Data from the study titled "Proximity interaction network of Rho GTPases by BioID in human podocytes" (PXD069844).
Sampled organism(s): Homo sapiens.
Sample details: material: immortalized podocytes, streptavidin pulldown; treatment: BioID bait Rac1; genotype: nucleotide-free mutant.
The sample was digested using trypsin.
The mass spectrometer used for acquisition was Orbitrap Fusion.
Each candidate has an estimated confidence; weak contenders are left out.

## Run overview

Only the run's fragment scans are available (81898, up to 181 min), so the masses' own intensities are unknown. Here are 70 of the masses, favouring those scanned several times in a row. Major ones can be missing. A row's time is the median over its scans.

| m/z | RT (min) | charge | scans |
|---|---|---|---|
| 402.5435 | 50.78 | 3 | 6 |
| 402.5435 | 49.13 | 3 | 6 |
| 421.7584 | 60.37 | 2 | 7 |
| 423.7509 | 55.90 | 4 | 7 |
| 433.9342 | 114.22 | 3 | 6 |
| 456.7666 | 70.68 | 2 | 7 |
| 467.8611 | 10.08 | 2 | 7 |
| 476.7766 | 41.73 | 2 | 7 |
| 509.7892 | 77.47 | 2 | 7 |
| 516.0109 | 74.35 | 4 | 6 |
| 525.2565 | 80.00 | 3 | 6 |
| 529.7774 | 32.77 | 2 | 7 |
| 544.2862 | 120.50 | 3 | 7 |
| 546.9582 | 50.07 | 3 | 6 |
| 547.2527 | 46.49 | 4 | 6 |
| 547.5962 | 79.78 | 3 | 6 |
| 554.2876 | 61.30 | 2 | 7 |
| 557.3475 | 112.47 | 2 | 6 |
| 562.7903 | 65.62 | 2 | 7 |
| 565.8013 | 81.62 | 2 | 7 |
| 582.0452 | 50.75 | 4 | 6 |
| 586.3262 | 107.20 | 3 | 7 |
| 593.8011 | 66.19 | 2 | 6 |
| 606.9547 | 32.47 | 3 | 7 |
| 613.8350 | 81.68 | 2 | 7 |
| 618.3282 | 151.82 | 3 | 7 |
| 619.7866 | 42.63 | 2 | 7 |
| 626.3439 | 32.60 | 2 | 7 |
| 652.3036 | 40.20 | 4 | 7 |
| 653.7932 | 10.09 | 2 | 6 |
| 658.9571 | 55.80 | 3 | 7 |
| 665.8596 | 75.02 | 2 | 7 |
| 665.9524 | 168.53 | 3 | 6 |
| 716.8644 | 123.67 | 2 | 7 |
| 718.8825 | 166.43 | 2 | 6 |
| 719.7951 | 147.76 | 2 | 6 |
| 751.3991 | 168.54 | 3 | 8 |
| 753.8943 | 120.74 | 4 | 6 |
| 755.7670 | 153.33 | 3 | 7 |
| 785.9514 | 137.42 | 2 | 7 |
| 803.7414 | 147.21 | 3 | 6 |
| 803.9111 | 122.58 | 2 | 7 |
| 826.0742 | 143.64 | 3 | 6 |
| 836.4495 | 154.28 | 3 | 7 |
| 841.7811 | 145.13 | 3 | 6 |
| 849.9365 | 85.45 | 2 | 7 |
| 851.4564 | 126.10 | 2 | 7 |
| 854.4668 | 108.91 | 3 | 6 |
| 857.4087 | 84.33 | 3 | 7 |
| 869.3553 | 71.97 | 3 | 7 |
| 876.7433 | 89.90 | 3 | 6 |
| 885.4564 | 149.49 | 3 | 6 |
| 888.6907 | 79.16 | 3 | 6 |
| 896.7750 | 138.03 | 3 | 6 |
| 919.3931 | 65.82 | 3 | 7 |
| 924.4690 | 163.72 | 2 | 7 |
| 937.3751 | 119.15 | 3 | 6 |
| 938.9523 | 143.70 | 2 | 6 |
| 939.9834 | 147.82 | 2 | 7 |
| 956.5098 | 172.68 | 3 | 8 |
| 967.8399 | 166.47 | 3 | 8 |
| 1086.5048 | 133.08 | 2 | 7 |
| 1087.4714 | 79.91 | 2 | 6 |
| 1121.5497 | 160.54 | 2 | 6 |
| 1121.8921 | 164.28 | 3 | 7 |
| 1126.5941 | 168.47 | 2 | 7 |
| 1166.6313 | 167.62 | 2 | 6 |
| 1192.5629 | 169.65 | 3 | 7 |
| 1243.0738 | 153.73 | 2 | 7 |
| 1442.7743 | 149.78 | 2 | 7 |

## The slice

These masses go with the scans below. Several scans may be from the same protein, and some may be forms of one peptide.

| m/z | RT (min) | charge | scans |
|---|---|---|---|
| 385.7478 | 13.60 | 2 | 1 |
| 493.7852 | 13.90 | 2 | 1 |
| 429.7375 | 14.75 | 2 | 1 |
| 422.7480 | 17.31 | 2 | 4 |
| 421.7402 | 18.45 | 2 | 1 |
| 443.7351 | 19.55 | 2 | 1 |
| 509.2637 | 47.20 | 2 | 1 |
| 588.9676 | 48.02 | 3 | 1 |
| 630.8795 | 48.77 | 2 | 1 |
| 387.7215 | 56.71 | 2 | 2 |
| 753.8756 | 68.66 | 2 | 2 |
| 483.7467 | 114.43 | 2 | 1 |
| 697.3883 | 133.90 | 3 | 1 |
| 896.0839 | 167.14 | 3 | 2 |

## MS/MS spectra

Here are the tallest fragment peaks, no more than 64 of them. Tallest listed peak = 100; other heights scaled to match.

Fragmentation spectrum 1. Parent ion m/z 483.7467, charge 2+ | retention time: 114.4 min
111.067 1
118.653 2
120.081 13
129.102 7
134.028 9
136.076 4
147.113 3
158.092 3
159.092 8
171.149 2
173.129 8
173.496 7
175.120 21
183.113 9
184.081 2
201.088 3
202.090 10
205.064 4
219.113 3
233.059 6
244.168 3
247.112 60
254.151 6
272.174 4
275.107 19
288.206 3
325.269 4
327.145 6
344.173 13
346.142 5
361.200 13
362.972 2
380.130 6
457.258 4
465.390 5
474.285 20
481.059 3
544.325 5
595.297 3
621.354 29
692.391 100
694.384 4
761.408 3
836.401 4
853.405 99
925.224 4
Best candidate: IC[Carboxymethyl]AFLWR
ID confidence: 99%
From: Actin filament-associated protein 1-like 2 (AFAP1L2, Q8N4X5)
Peak assignments: 692.391 is y5 | 853.405 is y6 | 247.112 is a2 | 621.354 is y4 | 175.120 is y1 | 474.285 is y3 | 275.107 is b2 | 344.173 is y2-NH3 | 361.200 is y2 | 120.081 is immonium F | 159.092 is immonium W | 380.130 is int. C[Carboxymethyl]AF | 233.059 is int. C[Carboxymethyl]A | 346.142 is b3 | 457.258 is y3-NH3 | 205.064 is int. C[Carboxymethyl]A-CO | 219.113 is int. AF | 158.092 is y1-NH3

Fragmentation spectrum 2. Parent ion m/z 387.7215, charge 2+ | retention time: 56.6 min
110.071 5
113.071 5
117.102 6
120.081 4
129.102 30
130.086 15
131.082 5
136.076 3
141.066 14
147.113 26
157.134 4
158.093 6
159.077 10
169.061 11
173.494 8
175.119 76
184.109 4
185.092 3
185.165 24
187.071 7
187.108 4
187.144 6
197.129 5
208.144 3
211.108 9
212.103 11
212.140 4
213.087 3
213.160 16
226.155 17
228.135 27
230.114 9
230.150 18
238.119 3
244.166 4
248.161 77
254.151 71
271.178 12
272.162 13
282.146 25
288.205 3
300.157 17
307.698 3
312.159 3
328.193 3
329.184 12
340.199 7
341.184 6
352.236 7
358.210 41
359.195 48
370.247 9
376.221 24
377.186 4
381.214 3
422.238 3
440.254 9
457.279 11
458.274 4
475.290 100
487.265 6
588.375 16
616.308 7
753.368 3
Best candidate: [Formyl]-GTLVQTK
ID confidence: 70%
Other candidates: GT[Formyl]LVQTK (15%)
The peaks do not settle the modification site.
From: Histone H1.4 (H1-4, P10412) (or a close relative)
Peak assignments, taking the likeliest candidate: 475.290 is y4 | 248.161 is y2 | 359.195 is y3-NH3 | 358.210 is y3-H2O | 129.102 is y1-H2O | 228.135 is int. VQ | 147.113 is y1 | 282.146 is b3-H2O | 376.221 is y3 | 185.165 is int. LV-CO | 230.150 is y2-H2O | 300.157 is b3 | 213.160 is int. LV | 588.375 is y5 | 130.086 is y1-NH3 | 272.162 is a3 | 329.184 is int. VQT | 457.279 is y4-H2O | 212.103 is int. QT-H2O | 169.061 is b2-H2O | 159.077 is a2 | 230.114 is int. QT | 187.071 is b2 | 381.214 is b4-H2O

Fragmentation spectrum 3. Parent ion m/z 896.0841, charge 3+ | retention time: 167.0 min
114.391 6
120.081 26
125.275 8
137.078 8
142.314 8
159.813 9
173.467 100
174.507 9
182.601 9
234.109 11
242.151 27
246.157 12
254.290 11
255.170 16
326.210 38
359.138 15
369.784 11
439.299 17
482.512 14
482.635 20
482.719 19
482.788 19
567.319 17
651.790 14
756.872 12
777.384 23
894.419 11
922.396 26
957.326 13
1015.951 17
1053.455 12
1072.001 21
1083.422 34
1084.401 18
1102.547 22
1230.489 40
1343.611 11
Best candidate: LQTGFTEPEVLQIFC[Carboxymethyl]DTC[Carboxymethyl]EAVAR
ID confidence: 90%
From: BMP-2-inducible protein kinase (BMP2K, Q9NSY1)
Peak assignments: 1230.489 is y10 | 1083.422 is y9 | 242.151 is b2 | 922.396 is y8 | 120.081 is immonium F | 777.384 is b7 | 1102.547 is b10 | 567.319 is int. PEVLQ | 246.157 is y2

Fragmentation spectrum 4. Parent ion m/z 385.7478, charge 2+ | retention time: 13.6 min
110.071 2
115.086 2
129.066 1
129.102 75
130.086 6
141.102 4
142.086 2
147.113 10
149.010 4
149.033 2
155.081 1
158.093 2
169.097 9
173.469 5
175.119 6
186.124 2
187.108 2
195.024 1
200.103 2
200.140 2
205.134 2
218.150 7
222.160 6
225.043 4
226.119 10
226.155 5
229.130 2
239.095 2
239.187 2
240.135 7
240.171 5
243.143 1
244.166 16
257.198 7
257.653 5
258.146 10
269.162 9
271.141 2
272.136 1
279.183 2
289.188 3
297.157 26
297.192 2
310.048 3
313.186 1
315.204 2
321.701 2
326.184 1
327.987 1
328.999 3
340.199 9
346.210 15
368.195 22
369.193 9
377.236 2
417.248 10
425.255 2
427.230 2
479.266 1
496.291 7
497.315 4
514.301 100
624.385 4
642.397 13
Best candidate: KKPAGAAK
ID confidence: 99%
From: Histone H1.4 (H1-4, P10412)
Peak assignments: 514.301 is y6 | 129.102 is y1-H2O | 297.157 is int. PAGA | 368.195 is int. PAGAA | 346.210 is y4 | 642.397 is y7 | 147.113 is y1 | 417.248 is y5 | 226.119 is int. PAG | 257.198 is b2 | 218.150 is y2 | 130.086 is y1-NH3 | 240.171 is b2-NH3 | 257.653 is y6^2+ | 624.385 is b7 | 289.188 is y3 | 200.103 is int. AGA | 271.141 is int. AGAA | 200.140 is y2-H2O | 377.236 is prec-NH3^2+ | 321.701 is y7^2+ | 239.187 is b2-H2O | 297.192 is int. KPA | 313.186 is y7-NH3^2+

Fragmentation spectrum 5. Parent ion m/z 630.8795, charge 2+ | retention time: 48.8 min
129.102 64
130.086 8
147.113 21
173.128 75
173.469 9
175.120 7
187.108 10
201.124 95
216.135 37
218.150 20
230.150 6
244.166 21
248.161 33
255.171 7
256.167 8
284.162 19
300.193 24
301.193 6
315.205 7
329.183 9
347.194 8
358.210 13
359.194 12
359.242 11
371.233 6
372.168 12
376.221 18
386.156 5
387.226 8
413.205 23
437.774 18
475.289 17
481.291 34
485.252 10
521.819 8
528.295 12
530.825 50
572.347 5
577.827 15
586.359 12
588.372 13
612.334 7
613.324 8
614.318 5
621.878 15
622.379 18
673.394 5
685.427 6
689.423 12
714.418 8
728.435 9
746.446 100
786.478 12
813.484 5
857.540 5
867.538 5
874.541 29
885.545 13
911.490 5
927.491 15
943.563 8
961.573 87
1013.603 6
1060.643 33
Best candidate: SLVSKGTLVQTK
ID confidence: 99%
From: Histone H1.4 (H1-4, P10412) (or a close relative)
Peak assignments: 746.446 is y7 | 201.124 is b2 | 961.573 is y9 | 173.128 is a2 | 129.102 is y1-H2O | 530.825 is y10^2+ | 216.135 is int. SK | 481.291 is y9^2+ | 248.161 is y2 | 1060.643 is y10 | 874.541 is y8 | 300.193 is b3 | 147.113 is y1 | 376.221 is y3 | 622.379 is prec-H2O^2+ isotope | 437.774 is y8^2+ | 475.289 is y4 | 621.878 is prec-H2O^2+ | 588.372 is y5 | 885.545 is b9 | 358.210 is y3-H2O | 689.423 is y6 | 359.194 is y3-NH3 | 786.478 is b8 | 187.108 is int. VS | 728.435 is y7-H2O | 329.183 is int. VQT | 387.226 is b4 | 943.563 is y9-H2O | 130.086 is y1-NH3 | 521.819 is y10-H2O^2+ | 315.205 is int. VSK | 371.233 is int. GTLV | 230.150 is y2-H2O | 1013.603 is b10 | 673.394 is b7 | 572.347 is b6 | 867.538 is b9-H2O

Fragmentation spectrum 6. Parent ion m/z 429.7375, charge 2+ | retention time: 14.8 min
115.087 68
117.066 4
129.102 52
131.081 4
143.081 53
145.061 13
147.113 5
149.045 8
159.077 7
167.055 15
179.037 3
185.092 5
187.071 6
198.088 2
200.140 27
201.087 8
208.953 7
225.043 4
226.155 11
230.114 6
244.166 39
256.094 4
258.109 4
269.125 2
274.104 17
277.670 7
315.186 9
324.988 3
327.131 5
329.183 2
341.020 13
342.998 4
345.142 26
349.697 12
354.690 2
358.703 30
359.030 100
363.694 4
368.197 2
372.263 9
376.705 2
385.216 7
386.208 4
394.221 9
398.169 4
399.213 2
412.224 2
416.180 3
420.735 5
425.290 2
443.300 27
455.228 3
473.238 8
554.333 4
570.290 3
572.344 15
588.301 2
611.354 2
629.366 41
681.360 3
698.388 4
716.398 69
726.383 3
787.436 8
Best candidate: AASGEAKPK
ID confidence: 99%
From: Histone H1.4 (H1-4, P10412) (or a close relative)
Peak assignments: 716.398 is y7 | 115.087 is a2 | 143.081 is b2 | 129.102 is y1-H2O | 629.366 is y6 | 244.166 is y2 | 358.703 is y7^2+ | 443.300 is y4 | 200.140 is int. AK | 345.142 is int. ASGE | 274.104 is int. SGE | 572.344 is y5 | 145.061 is int. SG | 349.697 is y7-H2O^2+ | 226.155 is y2-H2O | 394.221 is y8^2+ | 315.186 is y6^2+ | 372.263 is y3 | 201.087 is int. EA | 787.436 is y8 | 159.077 is int. AS | 385.216 is y8-H2O^2+ | 277.670 is y5-H2O^2+ | 230.114 is b3 | 187.071 is int. GE | 147.113 is y1 | 420.735 is prec-H2O^2+ | 258.109 is int. GEA | 131.081 is int. AS-CO | 554.333 is y5-H2O | 256.094 is int. SGE-H2O | 117.066 is int. SG-CO | 398.169 is b5-H2O | 698.388 is y7-H2O | 386.208 is int. GEAK | 416.180 is b5 | 425.290 is y4-H2O | 611.354 is y6-H2O | 329.183 is int. EAK | 269.125 is b4-H2O

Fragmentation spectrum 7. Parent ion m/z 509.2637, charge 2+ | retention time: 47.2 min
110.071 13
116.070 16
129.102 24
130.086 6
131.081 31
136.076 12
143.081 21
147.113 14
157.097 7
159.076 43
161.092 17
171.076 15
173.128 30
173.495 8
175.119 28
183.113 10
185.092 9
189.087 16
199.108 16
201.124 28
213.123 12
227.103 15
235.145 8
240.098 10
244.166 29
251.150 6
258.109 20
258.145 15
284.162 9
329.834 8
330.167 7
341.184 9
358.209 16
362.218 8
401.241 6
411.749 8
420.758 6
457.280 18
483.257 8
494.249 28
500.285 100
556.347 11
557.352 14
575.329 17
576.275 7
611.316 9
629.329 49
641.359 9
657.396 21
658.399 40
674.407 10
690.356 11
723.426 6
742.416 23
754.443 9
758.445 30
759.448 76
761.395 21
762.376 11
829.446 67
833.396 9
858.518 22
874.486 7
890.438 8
Best candidate: STSLEPVER
ID confidence: 99%
From: Actin filament-associated protein 1-like 2 (AFAP1L2, Q8N4X5)
Peak assignments: 500.285 is y4 | 829.446 is y7 | 629.329 is y5 | 175.119 is y1 | 742.416 is y6 | 258.109 is b3-H2O | 161.092 is a2 | 189.087 is b2 | 171.076 is b2-H2O | 611.316 is y5-H2O | 483.257 is y4-NH3 | 330.167 is int. SLE
Apparently also in the isolation window: SAVTTVVNPK [z=2] - 147.113 is y1 | 159.076 is b2 | 244.166 is y2 | 258.145 is b3 | 358.209 is y3 | 457.280 is y4 | 556.347 is y5 | 657.396 is y6 | 758.445 is y7

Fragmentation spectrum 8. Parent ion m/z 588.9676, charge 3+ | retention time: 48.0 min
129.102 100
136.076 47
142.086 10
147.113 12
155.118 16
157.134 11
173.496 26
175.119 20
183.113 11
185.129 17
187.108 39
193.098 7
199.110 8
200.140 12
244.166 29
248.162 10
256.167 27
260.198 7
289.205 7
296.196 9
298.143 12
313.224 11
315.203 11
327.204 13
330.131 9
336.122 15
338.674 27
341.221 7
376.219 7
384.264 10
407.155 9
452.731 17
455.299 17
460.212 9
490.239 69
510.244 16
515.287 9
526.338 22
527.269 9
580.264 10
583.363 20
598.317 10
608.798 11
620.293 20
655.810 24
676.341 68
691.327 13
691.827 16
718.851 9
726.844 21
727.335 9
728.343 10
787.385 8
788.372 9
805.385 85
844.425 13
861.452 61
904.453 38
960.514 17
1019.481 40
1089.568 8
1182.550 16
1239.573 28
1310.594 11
Best candidate: KALAAAGYDVEK[Carboxymethyl]NNSR
ID confidence: 75%
From: Histone H1.4 (H1-4, P10412) (or a close relative), if the peptide is right
Peak assignments: 805.385 is y6 | 490.239 is y4 | 676.341 is y5 | 861.452 is b9 | 136.076 is immonium Y | 1019.481 is y8 | 904.453 is y7 | 1239.573 is y10 | 256.167 is int. ALA | 338.674 is y5^2+ | 655.810 is y11^2+ | 526.338 is b6 | 726.844 is y13^2+ | 620.293 is y10^2+ | 583.363 is b7 | 175.119 is y1 | 960.514 is b10 | 452.731 is y7^2+ | 185.129 is int. AL | 455.299 is b5 | 691.827 is y12^2+ isotope | 1182.550 is y9 | 510.244 is y8^2+ | 336.122 is int. GYD | 691.327 is y12^2+ | 327.204 is int. ALAA | 844.425 is b9-NH3 | 200.140 is b2 | 157.134 is int. AL-CO | 183.113 is b2-NH3 | 313.224 is b3 | 1310.594 is y11 | 384.264 is b4 | 296.196 is b3-NH3 | 788.372 is y6-NH3 | 1089.568 is b11 | 787.385 is y6-H2O

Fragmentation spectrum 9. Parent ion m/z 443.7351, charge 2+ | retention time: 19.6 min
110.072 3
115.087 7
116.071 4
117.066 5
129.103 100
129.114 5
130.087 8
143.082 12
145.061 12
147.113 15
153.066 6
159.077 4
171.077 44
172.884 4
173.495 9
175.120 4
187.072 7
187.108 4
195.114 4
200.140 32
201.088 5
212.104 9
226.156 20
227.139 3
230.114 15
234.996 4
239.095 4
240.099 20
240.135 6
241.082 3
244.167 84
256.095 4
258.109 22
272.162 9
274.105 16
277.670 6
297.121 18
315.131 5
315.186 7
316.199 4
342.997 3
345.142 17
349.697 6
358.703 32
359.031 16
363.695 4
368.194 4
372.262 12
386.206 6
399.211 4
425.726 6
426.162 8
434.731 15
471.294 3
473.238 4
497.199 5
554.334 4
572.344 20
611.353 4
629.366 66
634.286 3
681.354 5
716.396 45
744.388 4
Compared with scan 6, this peptide measures about 28.00 Da heavier. The peaks in common include that scan's y1, y2, y3, y5, y6, y6^2+, y7 and y7^2+. Moved by the same mass: that scan's b2 to 171.077, b3 to 258.109.
Best candidate: [Formyl]-AASGEAKPK
ID confidence: 90%
From: Histone H1.4 (H1-4, P10412) (or a close relative)
Peak assignments: 129.103 is y1-H2O | 244.167 is y2 | 629.366 is y6 | 716.396 is y7 | 171.077 is b2 | 358.703 is y7^2+ | 200.140 is int. AK | 258.109 is b3 | 226.156 is y2-H2O | 240.099 is b3-H2O | 572.344 is y5 | 297.121 is b4-H2O | 345.142 is int. ASGE | 274.105 is int. SGE | 230.114 is a3 | 147.113 is y1 | 434.731 is prec-H2O^2+ | 145.061 is int. SG | 372.262 is y3 | 143.082 is a2 | 130.087 is y1-NH3 | 426.162 is b5-H2O | 315.186 is y6^2+ | 187.072 is int. GE | 277.670 is y5-H2O^2+ | 153.066 is b2-H2O | 349.697 is y7-H2O^2+ | 386.206 is int. GEAK | 201.088 is int. EA | 315.131 is b4 | 497.199 is b6-H2O | 117.066 is int. SG-CO | 554.334 is y5-H2O | 159.077 is int. AS | 611.353 is y6-H2O | 256.095 is int. SGE-H2O | 227.139 is y2-NH3

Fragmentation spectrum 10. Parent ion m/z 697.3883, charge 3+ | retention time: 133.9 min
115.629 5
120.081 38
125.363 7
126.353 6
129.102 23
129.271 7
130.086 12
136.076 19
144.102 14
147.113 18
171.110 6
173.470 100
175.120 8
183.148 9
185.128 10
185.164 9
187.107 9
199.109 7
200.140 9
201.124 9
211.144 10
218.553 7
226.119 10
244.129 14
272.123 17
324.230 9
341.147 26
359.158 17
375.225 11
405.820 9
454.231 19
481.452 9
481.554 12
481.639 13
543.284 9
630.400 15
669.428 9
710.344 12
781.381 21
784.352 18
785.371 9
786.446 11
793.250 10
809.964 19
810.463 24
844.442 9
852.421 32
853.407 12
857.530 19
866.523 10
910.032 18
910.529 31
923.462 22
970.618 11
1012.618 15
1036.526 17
Best candidate: [Formyl]-SGVSLAALKKALAAAGYDVEK
ID confidence: 80%
Other candidates: S[Formyl]GVSLAALKKALAAAGYDVEK (5%)
The peaks do not settle the modification site.
From: Histone H1.4 (H1-4, P10412) (or a close relative)
Peak assignments, taking the likeliest candidate: 852.421 is y8 | 910.529 is y18^2+ isotope | 341.147 is b4-H2O | 810.463 is y16^2+ isotope | 129.102 is y1-H2O | 923.462 is y9 | 781.381 is y7 | 454.231 is b5-H2O | 136.076 is immonium Y | 809.964 is y16^2+ | 910.032 is y18^2+ | 147.113 is y1 | 359.158 is b4 | 1036.526 is y10 | 272.123 is b3 | 244.129 is a3 | 710.344 is y6 | 130.086 is y1-NH3 | 375.225 is y3 | 866.523 is y17^2+ | 543.284 is b6

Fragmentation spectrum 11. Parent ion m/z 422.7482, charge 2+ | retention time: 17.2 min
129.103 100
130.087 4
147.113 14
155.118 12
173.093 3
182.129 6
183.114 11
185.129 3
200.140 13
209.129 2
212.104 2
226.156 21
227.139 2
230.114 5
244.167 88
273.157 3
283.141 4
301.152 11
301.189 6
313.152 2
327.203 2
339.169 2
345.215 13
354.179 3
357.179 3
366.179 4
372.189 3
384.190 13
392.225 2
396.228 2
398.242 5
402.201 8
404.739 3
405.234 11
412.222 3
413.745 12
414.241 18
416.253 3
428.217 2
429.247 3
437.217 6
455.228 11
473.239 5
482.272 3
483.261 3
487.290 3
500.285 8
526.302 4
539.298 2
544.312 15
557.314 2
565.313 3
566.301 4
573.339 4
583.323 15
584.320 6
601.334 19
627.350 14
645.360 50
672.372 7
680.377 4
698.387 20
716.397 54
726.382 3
Best candidate: KATGAATPK
ID confidence: 99%
From: Histone H1.4 (H1-4, P10412)
Peak assignments: 129.103 is y1-H2O | 244.167 is y2 | 716.397 is y8 | 645.360 is y7 | 226.156 is y2-H2O | 698.387 is b8 | 601.334 is b7 | 414.241 is prec-NH3^2+ | 544.312 is y6 | 583.323 is b7-H2O | 147.113 is y1 | 627.350 is y7-H2O | 345.215 is y3 | 200.140 is b2 | 413.745 is prec-H2O^2+ | 301.152 is int. ATGA | 183.114 is b2-NH3 | 500.285 is b6 | 301.189 is b3 | 182.129 is b2-H2O | 230.114 is int. ATG | 398.242 is y4-H2O | 526.302 is y6-H2O | 573.339 is a7 | 130.087 is y1-NH3 | 680.377 is b8-H2O | 429.247 is b5 | 173.093 is int. AT | 483.261 is b6-NH3 | 416.253 is y4 | 487.290 is y5 | 412.222 is b5-NH3 | 482.272 is b6-H2O | 212.104 is int. ATG-H2O | 327.203 is y3-H2O | 227.139 is y2-NH3

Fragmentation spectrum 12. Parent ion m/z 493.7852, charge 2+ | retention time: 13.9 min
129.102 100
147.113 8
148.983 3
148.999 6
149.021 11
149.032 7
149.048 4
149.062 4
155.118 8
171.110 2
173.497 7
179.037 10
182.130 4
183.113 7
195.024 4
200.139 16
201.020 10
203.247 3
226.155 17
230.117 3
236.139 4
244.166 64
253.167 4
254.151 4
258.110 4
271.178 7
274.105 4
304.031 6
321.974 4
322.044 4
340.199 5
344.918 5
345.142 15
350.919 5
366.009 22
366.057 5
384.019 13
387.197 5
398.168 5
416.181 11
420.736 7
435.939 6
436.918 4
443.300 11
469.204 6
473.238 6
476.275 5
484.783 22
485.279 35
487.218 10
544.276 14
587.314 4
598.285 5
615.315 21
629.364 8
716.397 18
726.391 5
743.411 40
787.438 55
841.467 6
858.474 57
Compared with scan 6, the neutral mass is about 128.10 Da heavier. The peaks in common include that scan's y1, y2, y4, y6, y7 and y8. Shifted by that mass: scan 6's b2 to 271.178 (b3 here), b5 to 544.276 (b6 here).
Best candidate: KAASGEAKPK
ID confidence: 99%
From: Histone H1.4 (H1-4, P10412) (or a close relative)
Peak assignments: 129.102 is y1-H2O | 244.166 is y2 | 858.474 is y9 | 787.438 is y8 | 743.411 is b8 | 485.279 is prec-NH3^2+ | 484.783 is prec-H2O^2+ | 615.315 is b7 | 716.397 is y7 | 226.155 is y2-H2O | 200.139 is b2 | 345.142 is int. ASGE | 544.276 is b6 | 443.300 is y4 | 629.364 is y6 | 147.113 is y1 | 271.178 is b3 | 183.113 is b2-NH3 | 420.736 is b9^2+ | 340.199 is b4-H2O | 726.391 is b8-NH3 | 598.285 is b7-NH3 | 274.105 is int. SGE | 258.110 is int. GEA | 182.130 is b2-H2O | 254.151 is b3-NH3 | 587.314 is a7 | 253.167 is b3-H2O | 230.117 is int. AAS

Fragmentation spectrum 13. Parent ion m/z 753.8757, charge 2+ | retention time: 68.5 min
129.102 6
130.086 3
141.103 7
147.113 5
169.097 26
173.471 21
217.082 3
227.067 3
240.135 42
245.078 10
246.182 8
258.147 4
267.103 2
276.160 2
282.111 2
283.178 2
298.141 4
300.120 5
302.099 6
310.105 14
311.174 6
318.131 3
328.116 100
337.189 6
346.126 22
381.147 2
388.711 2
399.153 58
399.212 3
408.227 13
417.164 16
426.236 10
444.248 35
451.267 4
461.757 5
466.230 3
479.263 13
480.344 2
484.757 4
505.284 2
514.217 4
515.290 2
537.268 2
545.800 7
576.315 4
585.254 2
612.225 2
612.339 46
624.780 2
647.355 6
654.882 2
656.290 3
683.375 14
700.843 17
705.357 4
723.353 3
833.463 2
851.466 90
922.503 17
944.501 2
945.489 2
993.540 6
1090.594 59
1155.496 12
Best candidate: [Formyl]-SETAPAAPAAPAPAEK
ID confidence: 80%
Other candidates: S[Formyl]ETAPAAPAAPAPAEK (5%)
The peaks do not settle the modification site.
From: Histone H1.4 (H1-4, P10412)
Peak assignments, taking the likeliest candidate: 328.116 is b3-H2O | 851.466 is y9 | 1090.594 is y12 | 399.153 is b4-H2O | 612.339 is y6 | 240.135 is int. APA | 444.248 is y4 | 169.097 is int. AP | 346.126 is b3 | 922.503 is y10 | 417.164 is b4 | 683.375 is y7 | 408.227 is int. PAAPA | 479.263 is int. PAAPAA | 245.078 is b2 | 426.236 is y9^2+ | 141.103 is int. AP-CO | 545.800 is y12^2+ | 311.174 is int. APAA | 129.102 is y1-H2O | 337.189 is int. PAAP | 993.540 is y11 | 147.113 is y1 | 461.757 is y10^2+ | 514.217 is b5 | 298.141 is int. PAE | 258.147 is y2-H2O | 227.067 is b2-H2O | 318.131 is a3 | 656.290 is b7 | 130.086 is y1-NH3 | 466.230 is int. PAPAE | 217.082 is a2 | 585.254 is b6 | 515.290 is y5 | 833.463 is y9-H2O | 276.160 is y2

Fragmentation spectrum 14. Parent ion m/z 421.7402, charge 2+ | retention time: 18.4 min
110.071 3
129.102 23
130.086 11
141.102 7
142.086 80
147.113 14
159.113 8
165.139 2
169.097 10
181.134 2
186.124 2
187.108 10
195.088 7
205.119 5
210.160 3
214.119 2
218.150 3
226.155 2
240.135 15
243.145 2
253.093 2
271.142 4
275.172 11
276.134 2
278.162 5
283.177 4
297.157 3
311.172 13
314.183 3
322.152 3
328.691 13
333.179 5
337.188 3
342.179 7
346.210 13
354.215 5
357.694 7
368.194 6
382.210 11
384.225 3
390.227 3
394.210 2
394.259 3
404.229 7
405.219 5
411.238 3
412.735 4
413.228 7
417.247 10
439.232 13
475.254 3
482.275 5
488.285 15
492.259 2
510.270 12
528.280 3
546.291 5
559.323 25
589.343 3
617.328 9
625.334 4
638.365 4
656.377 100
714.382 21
Best candidate: K[Carboxymethyl]PAAAAGAK
ID confidence: 75%
From: Histone H1.4 (H1-4, P10412), if the peptide is right
Peak assignments: 656.377 is y8 | 559.323 is y7 | 129.102 is y1-H2O | 240.135 is b5-H2O^2+ | 488.285 is y6 | 147.113 is y1 | 311.172 is int. PAAA | 439.232 is int. PAAAAG | 346.210 is y4 | 328.691 is y8^2+ | 275.172 is y3 | 130.086 is y1-NH3 | 382.210 is int. PAAAA | 417.247 is y5 | 169.097 is int. PA | 159.113 is a1 | 141.102 is int. PA-CO | 413.228 is prec-NH3^2+ | 271.142 is int. AAAG | 625.334 is b7 | 412.735 is prec-H2O^2+ | 337.188 is b3-H2O | 218.150 is y2 | 214.119 is int. AAA

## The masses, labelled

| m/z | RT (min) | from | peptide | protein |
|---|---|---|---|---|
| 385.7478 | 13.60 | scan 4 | KKPAGAAK | H1-4 |
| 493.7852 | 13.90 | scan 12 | KAASGEAKPK | H1-4 (or a close relative) |
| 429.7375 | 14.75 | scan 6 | AASGEAKPK | H1-4 (or a close relative) |
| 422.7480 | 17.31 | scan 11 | KATGAATPK | H1-4 |
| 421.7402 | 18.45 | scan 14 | K[Carboxymethyl]PAAAAGAK (uncertain) | H1-4, if the peptide is right |
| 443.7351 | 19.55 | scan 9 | [Formyl]-AASGEAKPK | H1-4 (or a close relative) |
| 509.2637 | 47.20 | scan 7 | STSLEPVER | AFAP1L2 |
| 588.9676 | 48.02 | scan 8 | KALAAAGYDVEK[Carboxymethyl]NNSR (uncertain) | H1-4 (or a close relative), if the peptide is right |
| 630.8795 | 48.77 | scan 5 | SLVSKGTLVQTK | H1-4 (or a close relative) |
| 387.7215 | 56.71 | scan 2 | [Formyl]-GTLVQTK (site uncertain) | H1-4 (or a close relative) |
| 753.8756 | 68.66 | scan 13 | [Formyl]-SETAPAAPAAPAPAEK (site uncertain) | H1-4 |
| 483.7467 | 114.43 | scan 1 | IC[Carboxymethyl]AFLWR | AFAP1L2 |
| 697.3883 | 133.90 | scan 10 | [Formyl]-SGVSLAALKKALAAAGYDVEK (site uncertain) | H1-4 (or a close relative) |
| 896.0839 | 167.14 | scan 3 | LQTGFTEPEVLQIFC[Carboxymethyl]DTC[Carboxymethyl]EAVAR | BMP2K |

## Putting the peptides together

- Scans 1 and 7: 2 peptides of Actin filament-associated protein 1-like 2 (AFAP1L2, Q8N4X5). These scans cover residues 178-184 and 344-352 of its 818 residues.
- Scans 2, 4, 5, 6, 9, 10, 11, 12 and 13: 8 peptides of Histone H1.4 (H1-4, P10412). These scans cover residues 2-17, 55-75, 86-97, 110-119, 129-136 and 140-148 of its 219 residues. 5 of the peptides could also come from a close relative. Scans 8 and 14 may belong here too.